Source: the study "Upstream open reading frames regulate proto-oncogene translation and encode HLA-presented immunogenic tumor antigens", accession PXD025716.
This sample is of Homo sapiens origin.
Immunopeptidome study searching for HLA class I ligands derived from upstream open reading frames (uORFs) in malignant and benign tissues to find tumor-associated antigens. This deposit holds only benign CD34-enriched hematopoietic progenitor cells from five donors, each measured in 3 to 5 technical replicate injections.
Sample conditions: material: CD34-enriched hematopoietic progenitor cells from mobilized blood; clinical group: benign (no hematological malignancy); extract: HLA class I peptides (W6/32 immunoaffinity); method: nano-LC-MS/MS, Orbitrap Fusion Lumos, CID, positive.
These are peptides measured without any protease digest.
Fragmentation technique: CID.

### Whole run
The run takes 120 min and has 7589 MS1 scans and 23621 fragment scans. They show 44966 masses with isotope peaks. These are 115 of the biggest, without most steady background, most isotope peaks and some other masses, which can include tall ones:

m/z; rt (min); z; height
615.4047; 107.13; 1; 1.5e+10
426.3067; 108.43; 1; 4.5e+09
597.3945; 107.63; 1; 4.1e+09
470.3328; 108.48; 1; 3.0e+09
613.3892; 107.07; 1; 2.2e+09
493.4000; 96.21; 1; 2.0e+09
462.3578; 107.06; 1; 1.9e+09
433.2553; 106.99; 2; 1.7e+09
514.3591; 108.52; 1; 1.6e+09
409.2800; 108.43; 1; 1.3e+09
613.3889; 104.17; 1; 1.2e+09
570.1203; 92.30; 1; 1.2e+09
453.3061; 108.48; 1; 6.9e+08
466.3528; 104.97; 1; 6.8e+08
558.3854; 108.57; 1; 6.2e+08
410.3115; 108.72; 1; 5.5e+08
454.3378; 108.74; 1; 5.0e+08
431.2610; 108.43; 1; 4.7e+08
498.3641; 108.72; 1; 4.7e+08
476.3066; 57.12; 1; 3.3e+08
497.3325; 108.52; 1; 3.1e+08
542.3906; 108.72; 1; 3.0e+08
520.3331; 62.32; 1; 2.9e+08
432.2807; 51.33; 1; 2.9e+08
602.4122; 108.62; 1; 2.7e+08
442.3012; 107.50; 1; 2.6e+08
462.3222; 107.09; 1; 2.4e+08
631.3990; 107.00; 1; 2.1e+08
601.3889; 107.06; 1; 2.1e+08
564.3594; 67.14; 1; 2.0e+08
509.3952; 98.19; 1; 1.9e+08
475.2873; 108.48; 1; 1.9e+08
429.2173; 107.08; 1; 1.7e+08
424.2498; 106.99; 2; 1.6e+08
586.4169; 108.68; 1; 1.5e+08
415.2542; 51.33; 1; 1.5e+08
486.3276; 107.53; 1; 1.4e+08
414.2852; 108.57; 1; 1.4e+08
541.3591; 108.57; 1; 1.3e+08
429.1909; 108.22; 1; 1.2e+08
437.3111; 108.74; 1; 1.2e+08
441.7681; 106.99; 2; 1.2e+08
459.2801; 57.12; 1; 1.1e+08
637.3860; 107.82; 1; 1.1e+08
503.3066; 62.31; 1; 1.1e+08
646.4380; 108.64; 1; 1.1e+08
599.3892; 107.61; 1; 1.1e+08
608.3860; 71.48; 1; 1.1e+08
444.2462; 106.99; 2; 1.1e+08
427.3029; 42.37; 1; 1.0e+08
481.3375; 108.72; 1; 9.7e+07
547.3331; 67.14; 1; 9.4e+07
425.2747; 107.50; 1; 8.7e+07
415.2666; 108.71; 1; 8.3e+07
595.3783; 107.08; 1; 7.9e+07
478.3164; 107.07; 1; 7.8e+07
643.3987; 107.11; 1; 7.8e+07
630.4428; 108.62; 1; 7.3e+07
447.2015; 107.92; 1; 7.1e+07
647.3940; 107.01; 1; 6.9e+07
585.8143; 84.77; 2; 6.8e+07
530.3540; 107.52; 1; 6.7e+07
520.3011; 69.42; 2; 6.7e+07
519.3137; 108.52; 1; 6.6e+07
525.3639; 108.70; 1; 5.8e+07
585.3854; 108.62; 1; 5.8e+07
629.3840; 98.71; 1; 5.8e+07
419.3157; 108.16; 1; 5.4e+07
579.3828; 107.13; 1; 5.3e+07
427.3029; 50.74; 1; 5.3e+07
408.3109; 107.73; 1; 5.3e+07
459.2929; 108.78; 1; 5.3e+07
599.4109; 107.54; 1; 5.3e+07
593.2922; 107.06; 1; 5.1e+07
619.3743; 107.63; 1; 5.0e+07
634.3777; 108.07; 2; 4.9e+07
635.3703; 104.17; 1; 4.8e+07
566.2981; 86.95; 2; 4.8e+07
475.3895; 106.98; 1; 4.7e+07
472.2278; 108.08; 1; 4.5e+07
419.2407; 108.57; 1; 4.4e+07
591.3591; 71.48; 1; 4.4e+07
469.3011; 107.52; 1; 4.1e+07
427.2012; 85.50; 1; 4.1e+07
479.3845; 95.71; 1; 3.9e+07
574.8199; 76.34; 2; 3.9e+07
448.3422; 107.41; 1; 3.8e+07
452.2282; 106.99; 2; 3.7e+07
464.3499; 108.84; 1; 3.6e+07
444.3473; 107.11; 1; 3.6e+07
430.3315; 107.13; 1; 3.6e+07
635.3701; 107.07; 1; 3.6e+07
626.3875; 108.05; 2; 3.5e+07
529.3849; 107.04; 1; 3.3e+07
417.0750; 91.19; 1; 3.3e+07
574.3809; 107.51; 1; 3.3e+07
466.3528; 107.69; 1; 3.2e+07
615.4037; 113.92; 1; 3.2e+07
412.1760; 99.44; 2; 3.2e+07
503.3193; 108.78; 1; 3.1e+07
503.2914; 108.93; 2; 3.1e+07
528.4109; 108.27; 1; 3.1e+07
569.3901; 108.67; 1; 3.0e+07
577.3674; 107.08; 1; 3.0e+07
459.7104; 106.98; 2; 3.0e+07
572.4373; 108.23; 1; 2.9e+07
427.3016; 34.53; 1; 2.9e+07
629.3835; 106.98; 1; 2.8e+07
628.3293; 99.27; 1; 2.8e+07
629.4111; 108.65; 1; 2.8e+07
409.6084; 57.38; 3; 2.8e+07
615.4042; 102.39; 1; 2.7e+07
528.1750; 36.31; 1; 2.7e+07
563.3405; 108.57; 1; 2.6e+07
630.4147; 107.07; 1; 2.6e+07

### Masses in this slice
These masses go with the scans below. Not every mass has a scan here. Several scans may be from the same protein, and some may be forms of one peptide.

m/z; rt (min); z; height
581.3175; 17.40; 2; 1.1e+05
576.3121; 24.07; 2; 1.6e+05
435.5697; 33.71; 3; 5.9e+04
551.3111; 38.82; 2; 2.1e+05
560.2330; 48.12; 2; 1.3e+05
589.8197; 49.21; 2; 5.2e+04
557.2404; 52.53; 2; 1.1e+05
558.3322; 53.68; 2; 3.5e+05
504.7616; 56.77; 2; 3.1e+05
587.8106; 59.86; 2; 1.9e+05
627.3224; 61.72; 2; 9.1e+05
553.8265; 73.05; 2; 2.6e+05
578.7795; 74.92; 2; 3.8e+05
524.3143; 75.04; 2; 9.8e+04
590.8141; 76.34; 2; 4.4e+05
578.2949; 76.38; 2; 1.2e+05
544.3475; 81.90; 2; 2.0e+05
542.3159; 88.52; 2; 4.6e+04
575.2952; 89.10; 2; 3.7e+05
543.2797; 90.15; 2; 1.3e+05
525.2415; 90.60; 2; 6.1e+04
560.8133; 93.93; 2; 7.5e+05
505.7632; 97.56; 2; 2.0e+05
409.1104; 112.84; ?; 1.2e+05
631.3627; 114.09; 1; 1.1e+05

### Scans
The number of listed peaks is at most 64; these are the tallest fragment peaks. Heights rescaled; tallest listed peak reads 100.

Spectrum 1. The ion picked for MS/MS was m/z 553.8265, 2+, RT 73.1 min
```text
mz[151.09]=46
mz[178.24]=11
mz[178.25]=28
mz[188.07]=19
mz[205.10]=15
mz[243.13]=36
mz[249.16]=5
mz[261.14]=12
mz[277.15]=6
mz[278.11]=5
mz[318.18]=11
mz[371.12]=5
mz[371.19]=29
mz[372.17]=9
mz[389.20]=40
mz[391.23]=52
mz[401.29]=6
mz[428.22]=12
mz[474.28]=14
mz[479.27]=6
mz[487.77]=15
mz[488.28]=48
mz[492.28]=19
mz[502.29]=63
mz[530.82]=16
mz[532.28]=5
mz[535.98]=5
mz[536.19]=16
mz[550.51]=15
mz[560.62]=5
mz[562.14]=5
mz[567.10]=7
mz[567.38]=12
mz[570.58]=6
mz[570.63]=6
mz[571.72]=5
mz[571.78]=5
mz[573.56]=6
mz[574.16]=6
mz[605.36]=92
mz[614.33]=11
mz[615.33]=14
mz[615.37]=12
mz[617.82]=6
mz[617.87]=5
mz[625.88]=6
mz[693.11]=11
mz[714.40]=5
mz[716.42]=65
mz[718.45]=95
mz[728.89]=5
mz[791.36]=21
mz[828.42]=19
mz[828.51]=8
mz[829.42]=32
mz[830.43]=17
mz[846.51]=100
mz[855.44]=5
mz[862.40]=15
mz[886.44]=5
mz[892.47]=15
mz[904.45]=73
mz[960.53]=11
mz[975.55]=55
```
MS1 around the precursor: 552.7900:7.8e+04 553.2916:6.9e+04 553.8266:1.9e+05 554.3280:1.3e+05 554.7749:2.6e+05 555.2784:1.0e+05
Ions assigned: 261.14 -> y2, 389.20 -> y3, 502.29 -> y4, 615.37 -> y5, 716.42 -> y6, 391.23 -> b3, 492.28 -> b4, 605.36 -> b5, 718.45 -> b6, 846.51 -> b7, 975.55 -> b8, 488.28 -> b8++, 243.13 -> y2-H2O, 371.19 -> y3-H2O, 372.17 -> y3-NH3, 960.53 -> y8-H2O, 479.27 -> b8-H2O++
Best match: KYVTLLQEL (0.99)

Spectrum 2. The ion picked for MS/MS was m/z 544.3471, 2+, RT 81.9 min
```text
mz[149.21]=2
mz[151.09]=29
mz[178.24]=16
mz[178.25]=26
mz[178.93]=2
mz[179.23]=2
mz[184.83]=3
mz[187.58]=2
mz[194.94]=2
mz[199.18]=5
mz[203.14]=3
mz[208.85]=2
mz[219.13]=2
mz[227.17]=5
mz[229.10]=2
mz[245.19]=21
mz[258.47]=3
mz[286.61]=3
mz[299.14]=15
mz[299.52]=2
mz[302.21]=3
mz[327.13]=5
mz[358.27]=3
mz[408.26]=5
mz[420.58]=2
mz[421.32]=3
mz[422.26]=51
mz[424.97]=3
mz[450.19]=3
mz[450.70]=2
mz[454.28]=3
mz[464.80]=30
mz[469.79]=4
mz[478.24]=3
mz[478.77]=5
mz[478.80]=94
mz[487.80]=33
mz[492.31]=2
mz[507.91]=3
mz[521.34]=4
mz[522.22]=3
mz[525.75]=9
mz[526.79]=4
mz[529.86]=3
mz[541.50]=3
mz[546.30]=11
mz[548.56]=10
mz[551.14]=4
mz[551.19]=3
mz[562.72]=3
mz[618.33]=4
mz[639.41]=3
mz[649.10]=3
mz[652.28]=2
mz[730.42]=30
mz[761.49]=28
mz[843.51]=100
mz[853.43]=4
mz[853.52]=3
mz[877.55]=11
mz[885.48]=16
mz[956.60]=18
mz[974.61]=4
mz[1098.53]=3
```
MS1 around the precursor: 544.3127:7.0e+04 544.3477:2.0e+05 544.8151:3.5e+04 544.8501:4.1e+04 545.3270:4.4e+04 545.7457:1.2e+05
Ions assigned: 245.19 -> y2, 358.27 -> y3, 877.55 -> y7, 974.61 -> y8, 487.80 -> y8++, 454.28 -> b4, 730.42 -> b6, 843.51 -> b7, 422.26 -> b7++, 478.80 -> b8++, 227.17 -> y2-H2O, 469.79 -> b8-H2O++
Best match: IPSRYLLLL (0.99)

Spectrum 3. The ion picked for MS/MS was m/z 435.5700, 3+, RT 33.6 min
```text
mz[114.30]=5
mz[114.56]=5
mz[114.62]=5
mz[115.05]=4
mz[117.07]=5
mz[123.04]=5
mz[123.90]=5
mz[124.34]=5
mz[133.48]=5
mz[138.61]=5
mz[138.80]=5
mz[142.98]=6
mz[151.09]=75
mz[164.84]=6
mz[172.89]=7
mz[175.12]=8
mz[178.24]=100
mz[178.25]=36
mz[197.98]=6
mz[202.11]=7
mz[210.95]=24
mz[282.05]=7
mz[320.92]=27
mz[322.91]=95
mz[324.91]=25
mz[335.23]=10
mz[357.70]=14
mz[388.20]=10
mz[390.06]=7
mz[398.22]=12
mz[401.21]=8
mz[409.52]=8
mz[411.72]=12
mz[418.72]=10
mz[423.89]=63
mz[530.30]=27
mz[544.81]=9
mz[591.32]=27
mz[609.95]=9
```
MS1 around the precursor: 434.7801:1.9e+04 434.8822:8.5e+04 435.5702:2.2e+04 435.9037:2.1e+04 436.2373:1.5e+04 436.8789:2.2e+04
Ions assigned: 175.12 -> y1, 530.30 -> y4, 357.70 -> y6++, 591.32 -> b5, 388.20 -> b7++
Best match: KVFTDPSNLQR (0.90)

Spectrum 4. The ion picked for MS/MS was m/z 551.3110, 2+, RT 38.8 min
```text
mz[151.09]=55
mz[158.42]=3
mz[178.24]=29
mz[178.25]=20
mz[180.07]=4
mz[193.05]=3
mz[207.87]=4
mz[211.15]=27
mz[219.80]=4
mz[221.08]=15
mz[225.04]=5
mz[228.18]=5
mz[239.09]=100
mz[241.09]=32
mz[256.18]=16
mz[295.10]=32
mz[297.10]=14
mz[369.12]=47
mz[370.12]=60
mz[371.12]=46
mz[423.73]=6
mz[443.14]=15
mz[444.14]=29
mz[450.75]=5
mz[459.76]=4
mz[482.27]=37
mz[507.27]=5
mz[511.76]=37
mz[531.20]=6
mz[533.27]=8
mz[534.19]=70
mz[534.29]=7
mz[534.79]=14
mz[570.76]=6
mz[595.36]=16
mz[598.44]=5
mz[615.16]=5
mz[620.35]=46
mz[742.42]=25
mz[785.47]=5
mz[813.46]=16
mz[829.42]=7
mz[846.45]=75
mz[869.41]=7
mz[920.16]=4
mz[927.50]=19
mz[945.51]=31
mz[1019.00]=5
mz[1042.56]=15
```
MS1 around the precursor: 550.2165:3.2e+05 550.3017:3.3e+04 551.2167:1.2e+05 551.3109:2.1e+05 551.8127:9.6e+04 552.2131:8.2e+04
Ions assigned: 507.27 -> y4, 620.35 -> y5, 846.45 -> y7, 423.73 -> y7++, 945.51 -> y8, 256.18 -> b2, 482.27 -> b4, 595.36 -> b5, 742.42 -> b6, 813.46 -> b7, 927.50 -> b8, 829.42 -> y7-NH3, 228.18 -> a2, 785.47 -> a7
Best match: RVPELFANR (0.99)

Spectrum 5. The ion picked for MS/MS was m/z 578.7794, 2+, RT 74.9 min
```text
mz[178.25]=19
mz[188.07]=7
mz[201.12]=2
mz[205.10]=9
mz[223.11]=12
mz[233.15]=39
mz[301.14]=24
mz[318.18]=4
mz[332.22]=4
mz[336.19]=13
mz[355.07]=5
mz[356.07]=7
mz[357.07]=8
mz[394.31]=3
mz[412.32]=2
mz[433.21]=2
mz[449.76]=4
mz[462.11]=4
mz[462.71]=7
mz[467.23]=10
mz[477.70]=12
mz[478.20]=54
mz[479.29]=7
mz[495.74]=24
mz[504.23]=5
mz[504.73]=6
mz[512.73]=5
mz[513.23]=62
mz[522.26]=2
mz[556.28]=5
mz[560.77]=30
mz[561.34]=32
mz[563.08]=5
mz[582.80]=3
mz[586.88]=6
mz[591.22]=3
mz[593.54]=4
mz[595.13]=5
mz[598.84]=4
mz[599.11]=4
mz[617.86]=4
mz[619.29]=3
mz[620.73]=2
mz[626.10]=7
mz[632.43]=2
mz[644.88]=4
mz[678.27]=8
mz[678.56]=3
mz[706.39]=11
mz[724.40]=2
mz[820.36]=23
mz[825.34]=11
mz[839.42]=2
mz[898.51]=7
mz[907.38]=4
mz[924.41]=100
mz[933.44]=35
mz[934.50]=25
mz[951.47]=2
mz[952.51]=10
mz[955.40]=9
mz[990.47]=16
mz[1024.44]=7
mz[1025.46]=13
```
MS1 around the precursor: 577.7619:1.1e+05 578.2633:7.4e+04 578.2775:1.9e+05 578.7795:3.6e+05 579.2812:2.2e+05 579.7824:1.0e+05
Ions assigned: 233.15 -> y2, 332.22 -> y3, 479.29 -> y4, 678.27 -> b5, 825.34 -> b6, 924.41 -> b7, 1025.46 -> b8, 907.38 -> b7-NH3
Best match: QYEEQFVTL (0.99)
Probable co-eluting peptide: EEPRVIDLW/2 at m/z 578.80, with 205.10 -> y1, 318.18 -> y2, 433.21 -> y3, 724.40 -> b6, 839.42 -> b7, 898.51 -> y7, 952.51 -> b8

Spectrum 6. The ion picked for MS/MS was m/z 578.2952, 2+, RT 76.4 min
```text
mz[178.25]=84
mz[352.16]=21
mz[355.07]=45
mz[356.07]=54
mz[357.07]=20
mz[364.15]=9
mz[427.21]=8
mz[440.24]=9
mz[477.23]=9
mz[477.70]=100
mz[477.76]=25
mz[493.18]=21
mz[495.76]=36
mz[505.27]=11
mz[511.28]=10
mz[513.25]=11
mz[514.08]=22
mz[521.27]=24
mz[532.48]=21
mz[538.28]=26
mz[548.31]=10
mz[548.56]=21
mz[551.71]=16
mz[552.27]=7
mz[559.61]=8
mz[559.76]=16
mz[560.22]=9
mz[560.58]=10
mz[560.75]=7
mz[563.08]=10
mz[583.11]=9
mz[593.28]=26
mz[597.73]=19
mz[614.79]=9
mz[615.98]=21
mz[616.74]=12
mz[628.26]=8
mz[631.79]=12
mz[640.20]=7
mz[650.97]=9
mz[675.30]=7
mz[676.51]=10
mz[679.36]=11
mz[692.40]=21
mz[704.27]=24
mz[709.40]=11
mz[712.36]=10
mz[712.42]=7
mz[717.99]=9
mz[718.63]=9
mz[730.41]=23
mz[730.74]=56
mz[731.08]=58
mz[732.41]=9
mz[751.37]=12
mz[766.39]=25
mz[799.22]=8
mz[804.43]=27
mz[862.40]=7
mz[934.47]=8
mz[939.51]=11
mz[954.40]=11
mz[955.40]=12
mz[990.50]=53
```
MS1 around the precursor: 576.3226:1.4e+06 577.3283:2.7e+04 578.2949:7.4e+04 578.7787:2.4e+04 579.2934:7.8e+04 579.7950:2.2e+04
Ions assigned: 352.16 -> y2, 679.36 -> y5, 939.51 -> y7, 364.15 -> b3, 477.23 -> b4, 804.43 -> b7, 990.50 -> b8, 495.76 -> b8++
Best match: SEFLKQAWF (0.90)

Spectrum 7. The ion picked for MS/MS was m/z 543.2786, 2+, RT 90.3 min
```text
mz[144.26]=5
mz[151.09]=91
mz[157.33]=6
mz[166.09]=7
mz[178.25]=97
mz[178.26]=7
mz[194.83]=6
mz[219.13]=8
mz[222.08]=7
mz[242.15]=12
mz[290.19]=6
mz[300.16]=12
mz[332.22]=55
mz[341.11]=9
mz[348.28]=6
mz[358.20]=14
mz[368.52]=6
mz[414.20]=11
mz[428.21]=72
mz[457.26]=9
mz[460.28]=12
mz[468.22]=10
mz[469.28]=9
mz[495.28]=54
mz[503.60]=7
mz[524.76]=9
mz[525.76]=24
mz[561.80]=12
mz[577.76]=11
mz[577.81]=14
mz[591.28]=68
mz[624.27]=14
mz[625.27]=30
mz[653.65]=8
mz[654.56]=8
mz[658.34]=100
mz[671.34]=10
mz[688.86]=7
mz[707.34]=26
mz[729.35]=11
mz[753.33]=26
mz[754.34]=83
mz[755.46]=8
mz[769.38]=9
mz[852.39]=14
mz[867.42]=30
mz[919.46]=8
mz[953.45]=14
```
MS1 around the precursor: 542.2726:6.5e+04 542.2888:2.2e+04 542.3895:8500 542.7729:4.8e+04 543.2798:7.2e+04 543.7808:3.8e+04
Ions assigned: 219.13 -> y2, 332.22 -> y3, 495.28 -> y4, 658.34 -> y5, 300.16 -> b3, 428.21 -> b4, 591.28 -> b5, 754.34 -> b6, 867.42 -> b7, 242.15 -> int(LQ)
Best match: GELQYYLSL (0.99)

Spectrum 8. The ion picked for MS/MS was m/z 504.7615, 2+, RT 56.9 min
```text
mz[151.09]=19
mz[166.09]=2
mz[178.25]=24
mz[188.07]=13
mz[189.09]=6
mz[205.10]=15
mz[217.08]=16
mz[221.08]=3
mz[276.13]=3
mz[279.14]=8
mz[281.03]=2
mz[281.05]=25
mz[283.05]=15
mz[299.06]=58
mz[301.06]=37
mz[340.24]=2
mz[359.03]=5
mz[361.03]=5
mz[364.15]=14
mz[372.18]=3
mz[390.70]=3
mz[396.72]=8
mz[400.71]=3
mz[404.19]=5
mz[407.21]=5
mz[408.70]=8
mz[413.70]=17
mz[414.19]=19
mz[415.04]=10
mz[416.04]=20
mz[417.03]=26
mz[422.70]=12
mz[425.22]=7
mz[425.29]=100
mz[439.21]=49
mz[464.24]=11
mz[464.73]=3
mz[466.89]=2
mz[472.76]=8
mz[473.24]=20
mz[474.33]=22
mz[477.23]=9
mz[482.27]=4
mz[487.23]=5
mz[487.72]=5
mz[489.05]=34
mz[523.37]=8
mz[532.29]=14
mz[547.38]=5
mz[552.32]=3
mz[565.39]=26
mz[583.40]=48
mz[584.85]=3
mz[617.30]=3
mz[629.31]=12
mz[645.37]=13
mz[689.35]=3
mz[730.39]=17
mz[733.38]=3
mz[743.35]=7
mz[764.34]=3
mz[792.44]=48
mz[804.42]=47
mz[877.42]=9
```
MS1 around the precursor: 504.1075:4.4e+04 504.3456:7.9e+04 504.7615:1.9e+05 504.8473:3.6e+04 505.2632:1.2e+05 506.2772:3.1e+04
Relative to scan 6, the neutral mass is about 147.07 Da lighter. Recurring here: scan 6's b3, b4 and b7. Shifted by that mass: that scan's y2 to 205.10 (y1 here), y5 to 532.29 (y4 here), y7 to 792.44 (y6 here).
Ions assigned: 205.10 -> y1, 276.13 -> y2, 404.19 -> y3, 532.29 -> y4, 645.37 -> y5, 792.44 -> y6, 396.72 -> y6++, 217.08 -> b2, 364.15 -> b3, 477.23 -> b4, 733.38 -> b6, 804.42 -> b7, 189.09 -> a2
Best match: SEFLKQAW (0.99)

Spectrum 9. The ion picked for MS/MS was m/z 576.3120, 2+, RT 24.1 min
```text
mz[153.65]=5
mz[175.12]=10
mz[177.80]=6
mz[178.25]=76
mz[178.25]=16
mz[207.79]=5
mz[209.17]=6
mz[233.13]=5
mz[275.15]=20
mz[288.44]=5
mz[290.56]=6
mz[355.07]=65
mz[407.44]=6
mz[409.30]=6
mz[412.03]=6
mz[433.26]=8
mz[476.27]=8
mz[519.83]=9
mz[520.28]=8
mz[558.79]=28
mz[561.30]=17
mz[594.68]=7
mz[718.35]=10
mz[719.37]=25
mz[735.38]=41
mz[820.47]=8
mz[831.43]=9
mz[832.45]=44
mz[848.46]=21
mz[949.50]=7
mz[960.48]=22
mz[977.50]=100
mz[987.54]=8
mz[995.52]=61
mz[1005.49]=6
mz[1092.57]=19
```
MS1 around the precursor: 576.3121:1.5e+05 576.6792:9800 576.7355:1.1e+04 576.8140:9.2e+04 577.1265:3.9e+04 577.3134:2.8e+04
Ions assigned: 175.12 -> y1, 719.37 -> y6, 832.45 -> y7, 995.52 -> y8, 433.26 -> b3, 520.28 -> b4, 735.38 -> b6, 848.46 -> b7, 977.50 -> b8, 718.35 -> b6-NH3, 831.43 -> b7-NH3, 960.48 -> b8-NH3, 820.47 -> a7, 949.50 -> a8
Best match: RYISSQIER (0.99)

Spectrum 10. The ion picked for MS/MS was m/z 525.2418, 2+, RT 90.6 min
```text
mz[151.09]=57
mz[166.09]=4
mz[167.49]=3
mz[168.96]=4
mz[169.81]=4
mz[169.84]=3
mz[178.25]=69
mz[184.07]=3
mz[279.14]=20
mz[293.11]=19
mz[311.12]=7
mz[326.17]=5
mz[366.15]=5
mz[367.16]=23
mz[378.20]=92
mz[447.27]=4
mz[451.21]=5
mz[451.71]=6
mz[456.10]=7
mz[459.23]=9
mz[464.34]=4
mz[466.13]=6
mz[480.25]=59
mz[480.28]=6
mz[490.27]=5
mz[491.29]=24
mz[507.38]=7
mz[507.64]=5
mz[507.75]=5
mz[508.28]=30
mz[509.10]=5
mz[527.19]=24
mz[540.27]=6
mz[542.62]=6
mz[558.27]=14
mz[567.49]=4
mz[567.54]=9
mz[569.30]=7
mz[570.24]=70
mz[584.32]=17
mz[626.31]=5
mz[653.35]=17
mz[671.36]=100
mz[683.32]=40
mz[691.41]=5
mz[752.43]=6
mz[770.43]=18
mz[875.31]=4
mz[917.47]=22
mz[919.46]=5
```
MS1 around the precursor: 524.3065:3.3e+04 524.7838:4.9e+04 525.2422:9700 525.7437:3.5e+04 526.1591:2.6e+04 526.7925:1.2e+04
Ions assigned: 166.09 -> y1, 367.16 -> y3, 480.25 -> y4, 366.15 -> b3, 570.24 -> b5, 683.32 -> b6
Best match: AYMGFINSF (0.95)

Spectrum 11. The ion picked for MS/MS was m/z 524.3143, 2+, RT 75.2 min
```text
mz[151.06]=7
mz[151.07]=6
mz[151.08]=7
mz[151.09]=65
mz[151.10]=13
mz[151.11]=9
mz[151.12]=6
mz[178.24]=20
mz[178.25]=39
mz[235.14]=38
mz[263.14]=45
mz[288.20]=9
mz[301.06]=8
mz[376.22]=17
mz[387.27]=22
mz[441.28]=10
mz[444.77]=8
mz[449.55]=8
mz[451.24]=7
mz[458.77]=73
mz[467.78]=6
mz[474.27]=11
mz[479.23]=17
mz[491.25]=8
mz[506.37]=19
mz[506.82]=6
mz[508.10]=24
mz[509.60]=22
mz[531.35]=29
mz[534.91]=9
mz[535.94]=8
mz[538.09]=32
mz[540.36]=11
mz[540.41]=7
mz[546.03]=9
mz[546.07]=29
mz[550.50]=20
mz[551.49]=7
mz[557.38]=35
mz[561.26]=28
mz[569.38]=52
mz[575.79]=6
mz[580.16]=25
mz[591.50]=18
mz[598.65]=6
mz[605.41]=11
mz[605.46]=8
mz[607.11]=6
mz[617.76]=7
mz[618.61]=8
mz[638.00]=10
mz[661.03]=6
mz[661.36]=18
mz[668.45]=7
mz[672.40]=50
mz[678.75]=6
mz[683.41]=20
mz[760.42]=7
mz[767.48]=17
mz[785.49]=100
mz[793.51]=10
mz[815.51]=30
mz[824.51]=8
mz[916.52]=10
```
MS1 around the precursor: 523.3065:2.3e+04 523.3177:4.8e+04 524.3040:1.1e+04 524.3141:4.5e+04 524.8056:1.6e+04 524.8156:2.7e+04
Ions assigned: 288.20 -> y2, 387.27 -> y3, 557.38 -> y5, 672.40 -> y6, 785.49 -> y7, 263.14 -> b2, 376.22 -> b3, 491.25 -> b4, 661.36 -> b6, 760.42 -> b7, 916.52 -> b8, 458.77 -> b8++, 767.48 -> y7-H2O, 235.14 -> a2
Best match: VYLDGIVRI (0.99)

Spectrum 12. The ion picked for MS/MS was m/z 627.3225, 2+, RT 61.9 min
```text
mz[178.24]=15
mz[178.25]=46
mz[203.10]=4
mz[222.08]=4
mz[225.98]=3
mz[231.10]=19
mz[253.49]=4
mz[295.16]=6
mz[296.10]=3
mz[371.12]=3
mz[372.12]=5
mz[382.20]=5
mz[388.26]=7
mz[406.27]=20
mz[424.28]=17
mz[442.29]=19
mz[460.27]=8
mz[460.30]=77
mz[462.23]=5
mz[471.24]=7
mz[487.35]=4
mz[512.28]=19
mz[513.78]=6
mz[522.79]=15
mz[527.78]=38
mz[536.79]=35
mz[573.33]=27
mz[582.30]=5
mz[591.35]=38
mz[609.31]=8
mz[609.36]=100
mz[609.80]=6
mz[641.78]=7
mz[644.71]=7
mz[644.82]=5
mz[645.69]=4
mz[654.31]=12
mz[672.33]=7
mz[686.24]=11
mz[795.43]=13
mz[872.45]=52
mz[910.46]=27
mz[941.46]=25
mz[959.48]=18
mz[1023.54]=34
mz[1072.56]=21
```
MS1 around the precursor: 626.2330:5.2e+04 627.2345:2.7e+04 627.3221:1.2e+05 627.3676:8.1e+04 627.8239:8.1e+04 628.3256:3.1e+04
Ions assigned: 295.16 -> y2, 382.20 -> y3, 795.43 -> y7, 910.46 -> y8, 1023.54 -> y9, 512.28 -> y9++, 231.10 -> b2, 672.33 -> b6, 872.45 -> b8, 959.48 -> b9, 1072.56 -> b10, 536.79 -> b10++, 654.31 -> b6-H2O, 941.46 -> b9-H2O, 471.24 -> b9-H2O++, 527.78 -> b10-H2O++, 203.10 -> a2
Best match: TEIDGRSISLY (0.99)

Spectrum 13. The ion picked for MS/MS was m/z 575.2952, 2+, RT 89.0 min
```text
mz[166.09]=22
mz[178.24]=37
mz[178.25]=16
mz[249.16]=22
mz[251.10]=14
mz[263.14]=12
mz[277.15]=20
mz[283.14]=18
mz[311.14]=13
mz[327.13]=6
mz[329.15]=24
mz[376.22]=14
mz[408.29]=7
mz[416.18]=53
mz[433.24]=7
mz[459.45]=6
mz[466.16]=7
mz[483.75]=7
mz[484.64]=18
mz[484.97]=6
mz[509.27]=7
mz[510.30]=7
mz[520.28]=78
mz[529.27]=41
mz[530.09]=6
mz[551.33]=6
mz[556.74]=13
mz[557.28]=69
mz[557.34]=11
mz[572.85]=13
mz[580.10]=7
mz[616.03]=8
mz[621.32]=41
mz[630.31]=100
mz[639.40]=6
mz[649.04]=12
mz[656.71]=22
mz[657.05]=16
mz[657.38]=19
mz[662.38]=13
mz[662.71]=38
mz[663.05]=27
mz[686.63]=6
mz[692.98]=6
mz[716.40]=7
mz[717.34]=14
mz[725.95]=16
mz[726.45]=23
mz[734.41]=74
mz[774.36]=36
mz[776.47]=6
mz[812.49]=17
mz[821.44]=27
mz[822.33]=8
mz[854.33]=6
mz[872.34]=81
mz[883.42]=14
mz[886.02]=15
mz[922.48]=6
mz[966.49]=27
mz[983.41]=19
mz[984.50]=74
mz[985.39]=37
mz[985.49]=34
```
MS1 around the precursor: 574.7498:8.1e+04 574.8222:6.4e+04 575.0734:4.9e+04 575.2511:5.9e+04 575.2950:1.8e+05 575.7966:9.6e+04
Ions assigned: 166.09 -> y1, 329.15 -> y2, 416.18 -> y3, 529.27 -> y4, 630.31 -> y5, 717.34 -> y6, 774.36 -> y7, 263.14 -> b2, 376.22 -> b3, 433.24 -> b4, 520.28 -> b5, 621.32 -> b6, 734.41 -> b7, 821.44 -> b8, 984.50 -> b9, 311.14 -> y2-H2O, 716.40 -> b7-H2O, 966.49 -> b9-H2O, 249.16 -> int(YI-CO), 251.10 -> int(SY), 277.15 -> int(YI)
Best match: VYIGSTLSYF (0.99)

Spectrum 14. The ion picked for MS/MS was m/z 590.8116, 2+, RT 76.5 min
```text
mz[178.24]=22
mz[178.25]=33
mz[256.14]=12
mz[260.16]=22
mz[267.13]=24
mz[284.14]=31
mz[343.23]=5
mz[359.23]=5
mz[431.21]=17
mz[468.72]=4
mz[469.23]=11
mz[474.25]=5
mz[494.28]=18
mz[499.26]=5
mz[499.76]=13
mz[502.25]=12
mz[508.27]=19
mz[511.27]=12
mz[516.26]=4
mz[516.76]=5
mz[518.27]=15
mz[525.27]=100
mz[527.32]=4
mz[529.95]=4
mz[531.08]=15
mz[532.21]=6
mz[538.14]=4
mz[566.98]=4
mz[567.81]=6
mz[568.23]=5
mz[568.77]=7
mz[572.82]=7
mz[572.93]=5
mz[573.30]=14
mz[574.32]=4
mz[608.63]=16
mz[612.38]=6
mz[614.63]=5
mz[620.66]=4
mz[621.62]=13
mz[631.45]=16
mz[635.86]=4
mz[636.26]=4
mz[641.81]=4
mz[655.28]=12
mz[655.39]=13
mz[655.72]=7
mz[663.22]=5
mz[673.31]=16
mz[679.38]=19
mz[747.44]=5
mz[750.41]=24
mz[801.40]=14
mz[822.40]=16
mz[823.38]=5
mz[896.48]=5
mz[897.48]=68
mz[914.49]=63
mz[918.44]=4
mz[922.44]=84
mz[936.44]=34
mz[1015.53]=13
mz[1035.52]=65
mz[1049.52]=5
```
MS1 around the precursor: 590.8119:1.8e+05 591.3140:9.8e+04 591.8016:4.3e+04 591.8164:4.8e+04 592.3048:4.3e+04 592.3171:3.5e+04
Ions assigned: 267.13 -> y2, 679.38 -> y6, 750.41 -> y7, 897.48 -> y8, 284.14 -> b2, 431.21 -> b3, 502.25 -> b4, 673.31 -> b6, 801.40 -> b7, 914.49 -> b8, 1015.53 -> b9, 508.27 -> b9++, 896.48 -> b8-H2O, 499.26 -> b9-H2O++, 499.76 -> b9-NH3++, 256.14 -> a2, 474.25 -> a4, 343.23 -> int(KIT)
Best match: PWFAGNKITF (0.99)

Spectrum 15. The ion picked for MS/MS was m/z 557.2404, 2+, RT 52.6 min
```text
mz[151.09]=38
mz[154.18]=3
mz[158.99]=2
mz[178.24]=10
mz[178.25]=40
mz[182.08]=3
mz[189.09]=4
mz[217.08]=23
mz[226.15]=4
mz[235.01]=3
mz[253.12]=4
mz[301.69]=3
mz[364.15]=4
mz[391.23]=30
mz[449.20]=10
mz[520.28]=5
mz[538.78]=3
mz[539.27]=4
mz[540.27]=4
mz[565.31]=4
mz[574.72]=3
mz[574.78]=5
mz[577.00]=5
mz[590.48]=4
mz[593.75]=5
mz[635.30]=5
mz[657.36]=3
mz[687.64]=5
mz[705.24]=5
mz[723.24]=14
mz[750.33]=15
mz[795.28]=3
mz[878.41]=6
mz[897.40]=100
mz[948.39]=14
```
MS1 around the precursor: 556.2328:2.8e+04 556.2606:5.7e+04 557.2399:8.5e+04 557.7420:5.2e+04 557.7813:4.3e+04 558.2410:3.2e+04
Ions assigned: 391.23 -> y3, 520.28 -> y4, 635.30 -> y5, 750.33 -> y6, 897.40 -> y7, 449.20 -> y7++, 217.08 -> b2, 364.15 -> b3, 723.24 -> b6, 948.39 -> b8, 705.24 -> b6-H2O, 189.09 -> a2, 226.15 -> int(PK)
Best match: SEFDDEPKF (0.99)

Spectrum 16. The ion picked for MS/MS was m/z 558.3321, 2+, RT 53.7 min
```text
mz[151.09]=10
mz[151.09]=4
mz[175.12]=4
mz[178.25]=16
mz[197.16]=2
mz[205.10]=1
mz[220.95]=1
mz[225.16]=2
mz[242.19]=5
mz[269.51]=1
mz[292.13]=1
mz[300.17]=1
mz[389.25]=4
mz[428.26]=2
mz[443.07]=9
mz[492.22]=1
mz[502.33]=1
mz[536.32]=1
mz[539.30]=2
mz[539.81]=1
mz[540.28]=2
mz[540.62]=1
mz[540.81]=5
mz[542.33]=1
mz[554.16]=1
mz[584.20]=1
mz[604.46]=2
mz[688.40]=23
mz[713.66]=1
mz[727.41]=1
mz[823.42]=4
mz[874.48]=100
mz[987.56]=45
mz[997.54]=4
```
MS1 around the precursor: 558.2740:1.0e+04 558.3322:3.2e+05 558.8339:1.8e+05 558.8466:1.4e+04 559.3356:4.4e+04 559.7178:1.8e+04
Ions assigned: 175.12 -> y1, 389.25 -> y3, 502.33 -> y4, 688.40 -> y6, 874.48 -> y7, 987.56 -> y8, 242.19 -> b2, 428.26 -> b3, 727.41 -> b6, 542.33 -> y5-NH3, 225.16 -> b2-NH3, 539.30 -> b4-H2O, 540.28 -> b4-NH3, 300.17 -> int(IW)
Best match: KIWEGLTLR (0.99)

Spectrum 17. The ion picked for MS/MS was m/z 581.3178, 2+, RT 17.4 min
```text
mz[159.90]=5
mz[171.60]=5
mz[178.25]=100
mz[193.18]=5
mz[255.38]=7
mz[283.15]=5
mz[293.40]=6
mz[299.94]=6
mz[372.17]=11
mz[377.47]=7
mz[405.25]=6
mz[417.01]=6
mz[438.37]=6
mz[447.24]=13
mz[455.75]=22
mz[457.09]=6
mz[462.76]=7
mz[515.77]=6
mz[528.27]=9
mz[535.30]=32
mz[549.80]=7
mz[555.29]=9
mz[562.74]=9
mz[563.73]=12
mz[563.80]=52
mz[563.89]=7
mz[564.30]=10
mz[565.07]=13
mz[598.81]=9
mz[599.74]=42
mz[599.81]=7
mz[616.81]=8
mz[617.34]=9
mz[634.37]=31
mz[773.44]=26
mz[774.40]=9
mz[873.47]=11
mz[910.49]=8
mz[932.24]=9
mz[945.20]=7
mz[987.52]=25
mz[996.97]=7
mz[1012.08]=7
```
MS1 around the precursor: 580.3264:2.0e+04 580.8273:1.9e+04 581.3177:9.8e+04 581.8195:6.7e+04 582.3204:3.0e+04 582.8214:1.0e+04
Ions assigned: 535.30 -> y4, 634.37 -> y5, 372.17 -> b3, 528.27 -> b4, 774.40 -> b6, 873.47 -> b7, 987.52 -> b8, 617.34 -> y5-NH3, 773.44 -> y6-NH3, 910.49 -> y7-NH3, 455.75 -> y7-NH3++
Best match: AYHRVFVNR (0.99)

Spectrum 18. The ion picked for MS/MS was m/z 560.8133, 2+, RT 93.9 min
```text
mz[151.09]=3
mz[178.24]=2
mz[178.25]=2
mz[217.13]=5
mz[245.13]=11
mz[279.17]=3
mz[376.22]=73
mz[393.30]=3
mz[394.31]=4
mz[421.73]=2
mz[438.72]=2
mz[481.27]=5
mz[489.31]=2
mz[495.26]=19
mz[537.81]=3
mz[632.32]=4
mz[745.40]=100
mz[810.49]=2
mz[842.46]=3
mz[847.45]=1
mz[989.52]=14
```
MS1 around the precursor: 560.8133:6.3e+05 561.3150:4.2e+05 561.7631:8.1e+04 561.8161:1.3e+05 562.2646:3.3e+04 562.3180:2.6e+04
Ions assigned: 279.17 -> y2, 376.22 -> y3, 489.31 -> y4, 810.49 -> y7, 632.32 -> b5, 745.40 -> b6, 842.46 -> b7, 421.73 -> b7++, 989.52 -> b8, 495.26 -> b8++, 217.13 -> int(PF-CO), 245.13 -> int(PF)
Best match: FYAHIIPFL (0.99)

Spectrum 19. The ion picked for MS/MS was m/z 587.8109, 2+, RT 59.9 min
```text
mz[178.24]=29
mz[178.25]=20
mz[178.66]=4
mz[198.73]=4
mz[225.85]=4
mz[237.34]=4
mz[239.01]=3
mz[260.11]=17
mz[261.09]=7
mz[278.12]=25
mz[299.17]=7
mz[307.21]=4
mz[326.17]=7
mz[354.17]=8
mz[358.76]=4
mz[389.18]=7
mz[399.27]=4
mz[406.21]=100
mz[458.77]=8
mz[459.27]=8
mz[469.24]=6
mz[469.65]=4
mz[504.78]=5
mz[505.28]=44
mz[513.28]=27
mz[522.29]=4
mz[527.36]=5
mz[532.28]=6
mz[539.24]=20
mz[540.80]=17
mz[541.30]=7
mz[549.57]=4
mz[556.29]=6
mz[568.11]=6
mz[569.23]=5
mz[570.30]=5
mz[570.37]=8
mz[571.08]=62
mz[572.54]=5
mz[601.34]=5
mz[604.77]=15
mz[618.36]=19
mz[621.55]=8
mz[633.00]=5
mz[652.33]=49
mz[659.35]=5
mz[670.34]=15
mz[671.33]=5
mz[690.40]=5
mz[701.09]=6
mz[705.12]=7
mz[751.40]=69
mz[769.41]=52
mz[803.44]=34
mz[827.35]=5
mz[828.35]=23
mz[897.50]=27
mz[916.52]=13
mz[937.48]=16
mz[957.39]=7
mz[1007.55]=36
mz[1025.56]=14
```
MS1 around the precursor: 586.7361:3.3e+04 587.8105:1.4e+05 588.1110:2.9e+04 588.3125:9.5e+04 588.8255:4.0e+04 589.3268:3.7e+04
Ions assigned: 278.12 -> y2, 406.21 -> y3, 505.28 -> y4, 618.36 -> y5, 803.44 -> y7, 916.52 -> y8, 458.77 -> y8++, 670.34 -> b6, 769.41 -> b7, 897.50 -> b8, 1025.56 -> b9, 513.28 -> b9++, 260.11 -> y2-H2O, 261.09 -> y2-NH3, 389.18 -> y3-NH3, 601.34 -> y5-NH3, 354.17 -> b3-H2O, 539.24 -> b5-H2O, 652.33 -> b6-H2O, 751.40 -> b7-H2O, 1007.55 -> b9-H2O, 299.17 -> int(IGQ), 459.27 -> y8++ iso1
Best match: EEIGQLVKQM (0.99)

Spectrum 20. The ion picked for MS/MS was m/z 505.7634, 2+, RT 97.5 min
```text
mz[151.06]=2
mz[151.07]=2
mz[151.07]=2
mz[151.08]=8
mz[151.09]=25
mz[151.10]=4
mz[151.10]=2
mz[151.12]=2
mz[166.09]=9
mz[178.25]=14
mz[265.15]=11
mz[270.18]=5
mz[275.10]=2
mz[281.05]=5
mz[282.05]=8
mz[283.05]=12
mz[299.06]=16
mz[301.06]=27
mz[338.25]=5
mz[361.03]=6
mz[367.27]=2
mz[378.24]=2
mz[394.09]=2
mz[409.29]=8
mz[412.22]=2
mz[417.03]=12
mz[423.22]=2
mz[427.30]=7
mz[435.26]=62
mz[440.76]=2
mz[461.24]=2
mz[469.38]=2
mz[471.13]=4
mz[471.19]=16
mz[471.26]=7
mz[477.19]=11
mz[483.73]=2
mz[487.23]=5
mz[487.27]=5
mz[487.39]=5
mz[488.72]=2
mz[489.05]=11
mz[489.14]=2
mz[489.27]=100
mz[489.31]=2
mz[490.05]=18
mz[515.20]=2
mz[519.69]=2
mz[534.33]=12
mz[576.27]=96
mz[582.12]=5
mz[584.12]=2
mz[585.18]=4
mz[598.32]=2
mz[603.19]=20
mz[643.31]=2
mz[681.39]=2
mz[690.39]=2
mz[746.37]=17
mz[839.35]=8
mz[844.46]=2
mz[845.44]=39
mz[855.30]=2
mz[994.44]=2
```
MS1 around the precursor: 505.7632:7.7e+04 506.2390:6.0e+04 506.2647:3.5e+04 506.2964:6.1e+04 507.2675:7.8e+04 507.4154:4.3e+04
Ions assigned: 166.09 -> y1, 265.15 -> y2, 378.24 -> y3, 435.26 -> y4, 534.33 -> y5, 681.39 -> y6, 477.19 -> b4, 576.27 -> b5, 746.37 -> b7, 845.44 -> b8, 270.18 -> int(VGL)
Best match: AEEFVGLVF (0.99)

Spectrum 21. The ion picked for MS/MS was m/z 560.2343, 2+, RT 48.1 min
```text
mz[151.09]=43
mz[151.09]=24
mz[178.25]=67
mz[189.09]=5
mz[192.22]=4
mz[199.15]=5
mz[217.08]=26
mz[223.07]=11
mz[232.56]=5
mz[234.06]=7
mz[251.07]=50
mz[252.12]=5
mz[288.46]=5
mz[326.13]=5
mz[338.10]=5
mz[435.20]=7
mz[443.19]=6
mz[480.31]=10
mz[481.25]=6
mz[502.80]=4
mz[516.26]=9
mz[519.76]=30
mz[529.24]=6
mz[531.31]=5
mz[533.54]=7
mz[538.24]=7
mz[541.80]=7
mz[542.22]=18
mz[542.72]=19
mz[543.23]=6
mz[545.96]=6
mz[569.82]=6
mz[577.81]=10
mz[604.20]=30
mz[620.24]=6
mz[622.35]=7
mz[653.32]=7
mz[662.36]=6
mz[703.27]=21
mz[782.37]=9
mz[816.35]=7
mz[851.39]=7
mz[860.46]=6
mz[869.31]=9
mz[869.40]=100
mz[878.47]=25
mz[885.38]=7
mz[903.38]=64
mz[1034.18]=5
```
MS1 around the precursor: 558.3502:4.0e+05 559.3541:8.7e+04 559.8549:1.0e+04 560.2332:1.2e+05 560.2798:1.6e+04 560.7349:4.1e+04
Ions assigned: 251.07 -> y2, 338.10 -> y3, 604.20 -> y5, 516.26 -> b4, 653.32 -> b5, 782.37 -> b6, 869.40 -> b7, 435.20 -> b7++, 851.39 -> b7-H2O
Best match: LWLCHESCE (0.90)

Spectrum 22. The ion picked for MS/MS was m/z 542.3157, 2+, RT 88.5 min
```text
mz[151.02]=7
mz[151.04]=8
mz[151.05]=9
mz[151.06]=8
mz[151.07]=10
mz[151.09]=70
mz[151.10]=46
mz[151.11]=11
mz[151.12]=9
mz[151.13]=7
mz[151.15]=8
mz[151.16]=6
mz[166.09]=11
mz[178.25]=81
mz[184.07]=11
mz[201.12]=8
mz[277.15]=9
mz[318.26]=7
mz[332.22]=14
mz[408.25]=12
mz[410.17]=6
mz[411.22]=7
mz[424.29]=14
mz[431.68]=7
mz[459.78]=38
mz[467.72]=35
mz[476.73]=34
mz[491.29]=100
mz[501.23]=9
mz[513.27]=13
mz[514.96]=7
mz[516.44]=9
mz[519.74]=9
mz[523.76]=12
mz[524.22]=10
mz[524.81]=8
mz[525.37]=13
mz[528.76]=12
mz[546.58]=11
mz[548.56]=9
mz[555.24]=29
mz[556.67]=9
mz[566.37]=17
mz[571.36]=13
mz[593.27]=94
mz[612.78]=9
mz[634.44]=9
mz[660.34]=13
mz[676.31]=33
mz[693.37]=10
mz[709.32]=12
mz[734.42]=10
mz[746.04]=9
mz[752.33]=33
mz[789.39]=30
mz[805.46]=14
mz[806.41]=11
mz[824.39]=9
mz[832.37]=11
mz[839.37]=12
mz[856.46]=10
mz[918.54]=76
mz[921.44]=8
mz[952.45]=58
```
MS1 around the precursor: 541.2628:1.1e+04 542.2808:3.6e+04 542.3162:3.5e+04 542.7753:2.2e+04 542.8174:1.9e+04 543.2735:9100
Ions assigned: 166.09 -> y1, 513.27 -> y4, 660.34 -> y5, 856.46 -> y7, 424.29 -> b4, 571.36 -> b5, 734.42 -> b6, 805.46 -> b7, 918.54 -> b8, 459.78 -> b8++
Best match: KVPVFYALF (0.99)
Probable co-eluting peptide: PYFNAPVYL/2 at m/z 542.28, with 491.29 -> y4, 593.27 -> b5, 789.39 -> b7, 952.45 -> b8

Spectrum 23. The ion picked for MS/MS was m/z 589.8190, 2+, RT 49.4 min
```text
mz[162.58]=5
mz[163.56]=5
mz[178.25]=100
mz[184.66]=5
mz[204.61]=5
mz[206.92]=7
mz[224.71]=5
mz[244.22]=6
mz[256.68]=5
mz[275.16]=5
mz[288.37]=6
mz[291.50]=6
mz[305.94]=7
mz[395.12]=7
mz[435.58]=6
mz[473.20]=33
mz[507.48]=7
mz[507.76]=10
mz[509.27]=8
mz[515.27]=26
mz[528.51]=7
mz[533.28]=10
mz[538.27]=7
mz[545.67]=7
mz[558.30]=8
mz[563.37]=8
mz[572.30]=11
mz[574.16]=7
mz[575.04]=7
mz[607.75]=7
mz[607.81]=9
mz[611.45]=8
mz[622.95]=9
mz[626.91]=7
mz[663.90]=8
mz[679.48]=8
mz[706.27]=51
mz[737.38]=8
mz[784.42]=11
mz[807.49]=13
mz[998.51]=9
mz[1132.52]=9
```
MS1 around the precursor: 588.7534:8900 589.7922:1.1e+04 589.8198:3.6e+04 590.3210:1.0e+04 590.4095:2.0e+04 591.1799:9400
Ions assigned: none made
Best match: unknown

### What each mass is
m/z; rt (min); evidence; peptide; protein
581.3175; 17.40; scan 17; AYHRVFVNR; NT5C2
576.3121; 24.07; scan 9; RYISSQIER; SNRNP200
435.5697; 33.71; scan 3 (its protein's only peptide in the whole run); KVFTDPSNLQR; PRDM16 (or a close relative) (rests on one peptide)
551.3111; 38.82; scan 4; RVPELFANR; RCC1
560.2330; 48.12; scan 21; LWLCHESCE; HSD17B4
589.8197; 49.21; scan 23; unknown; -
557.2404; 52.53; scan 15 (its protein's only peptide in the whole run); SEFDDEPKF; THRAP3 (rests on one peptide)
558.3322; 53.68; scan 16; KIWEGLTLR; MEST
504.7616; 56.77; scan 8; SEFLKQAW; ANXA1
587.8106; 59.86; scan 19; EEIGQLVKQM; UROD
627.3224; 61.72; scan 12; TEIDGRSISLY; NCL
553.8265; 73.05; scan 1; KYVTLLQEL; ARHGEF6
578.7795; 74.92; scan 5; QYEEQFVTL; XPO1
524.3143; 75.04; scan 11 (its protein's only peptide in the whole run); VYLDGIVRI; MATCAP1 (rests on one peptide)
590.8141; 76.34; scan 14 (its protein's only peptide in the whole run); PWFAGNKITF; GSTM1 (rests on one peptide)
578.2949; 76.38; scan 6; SEFLKQAWF; ANXA1
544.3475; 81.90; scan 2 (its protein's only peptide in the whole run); IPSRYLLLL; ECPAS (rests on one peptide)
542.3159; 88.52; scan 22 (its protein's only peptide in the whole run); KVPVFYALF; SEMA4D (rests on one peptide)
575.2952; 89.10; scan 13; VYIGSTLSYF; P2RX7
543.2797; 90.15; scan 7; GELQYYLSL; SNRNP200
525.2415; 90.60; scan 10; AYMGFINSF; MEST
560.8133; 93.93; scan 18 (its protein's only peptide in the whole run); FYAHIIPFL; PPT1 (rests on one peptide)
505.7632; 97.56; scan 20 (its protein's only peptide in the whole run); AEEFVGLVF; RSBN1L (rests on one peptide)
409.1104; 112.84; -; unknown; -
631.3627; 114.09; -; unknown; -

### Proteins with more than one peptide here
- Scans 6 and 8: 2 peptides of Annexin A1 (ANXA1, P04083). These scans cover residues 5-13 of its 346 residues.
- Scans 7 and 9: 2 peptides of U5 small nuclear ribonucleoprotein 200 kDa helicase (SNRNP200, O75643). These scans cover residues 874-882 and 1475-1483 of its 2136 residues.
- Scans 10 and 16: 2 peptides of Mesoderm-specific transcript homolog protein (MEST, Q5EB52). These scans cover residues 87-95 and 327-335 of its 335 residues.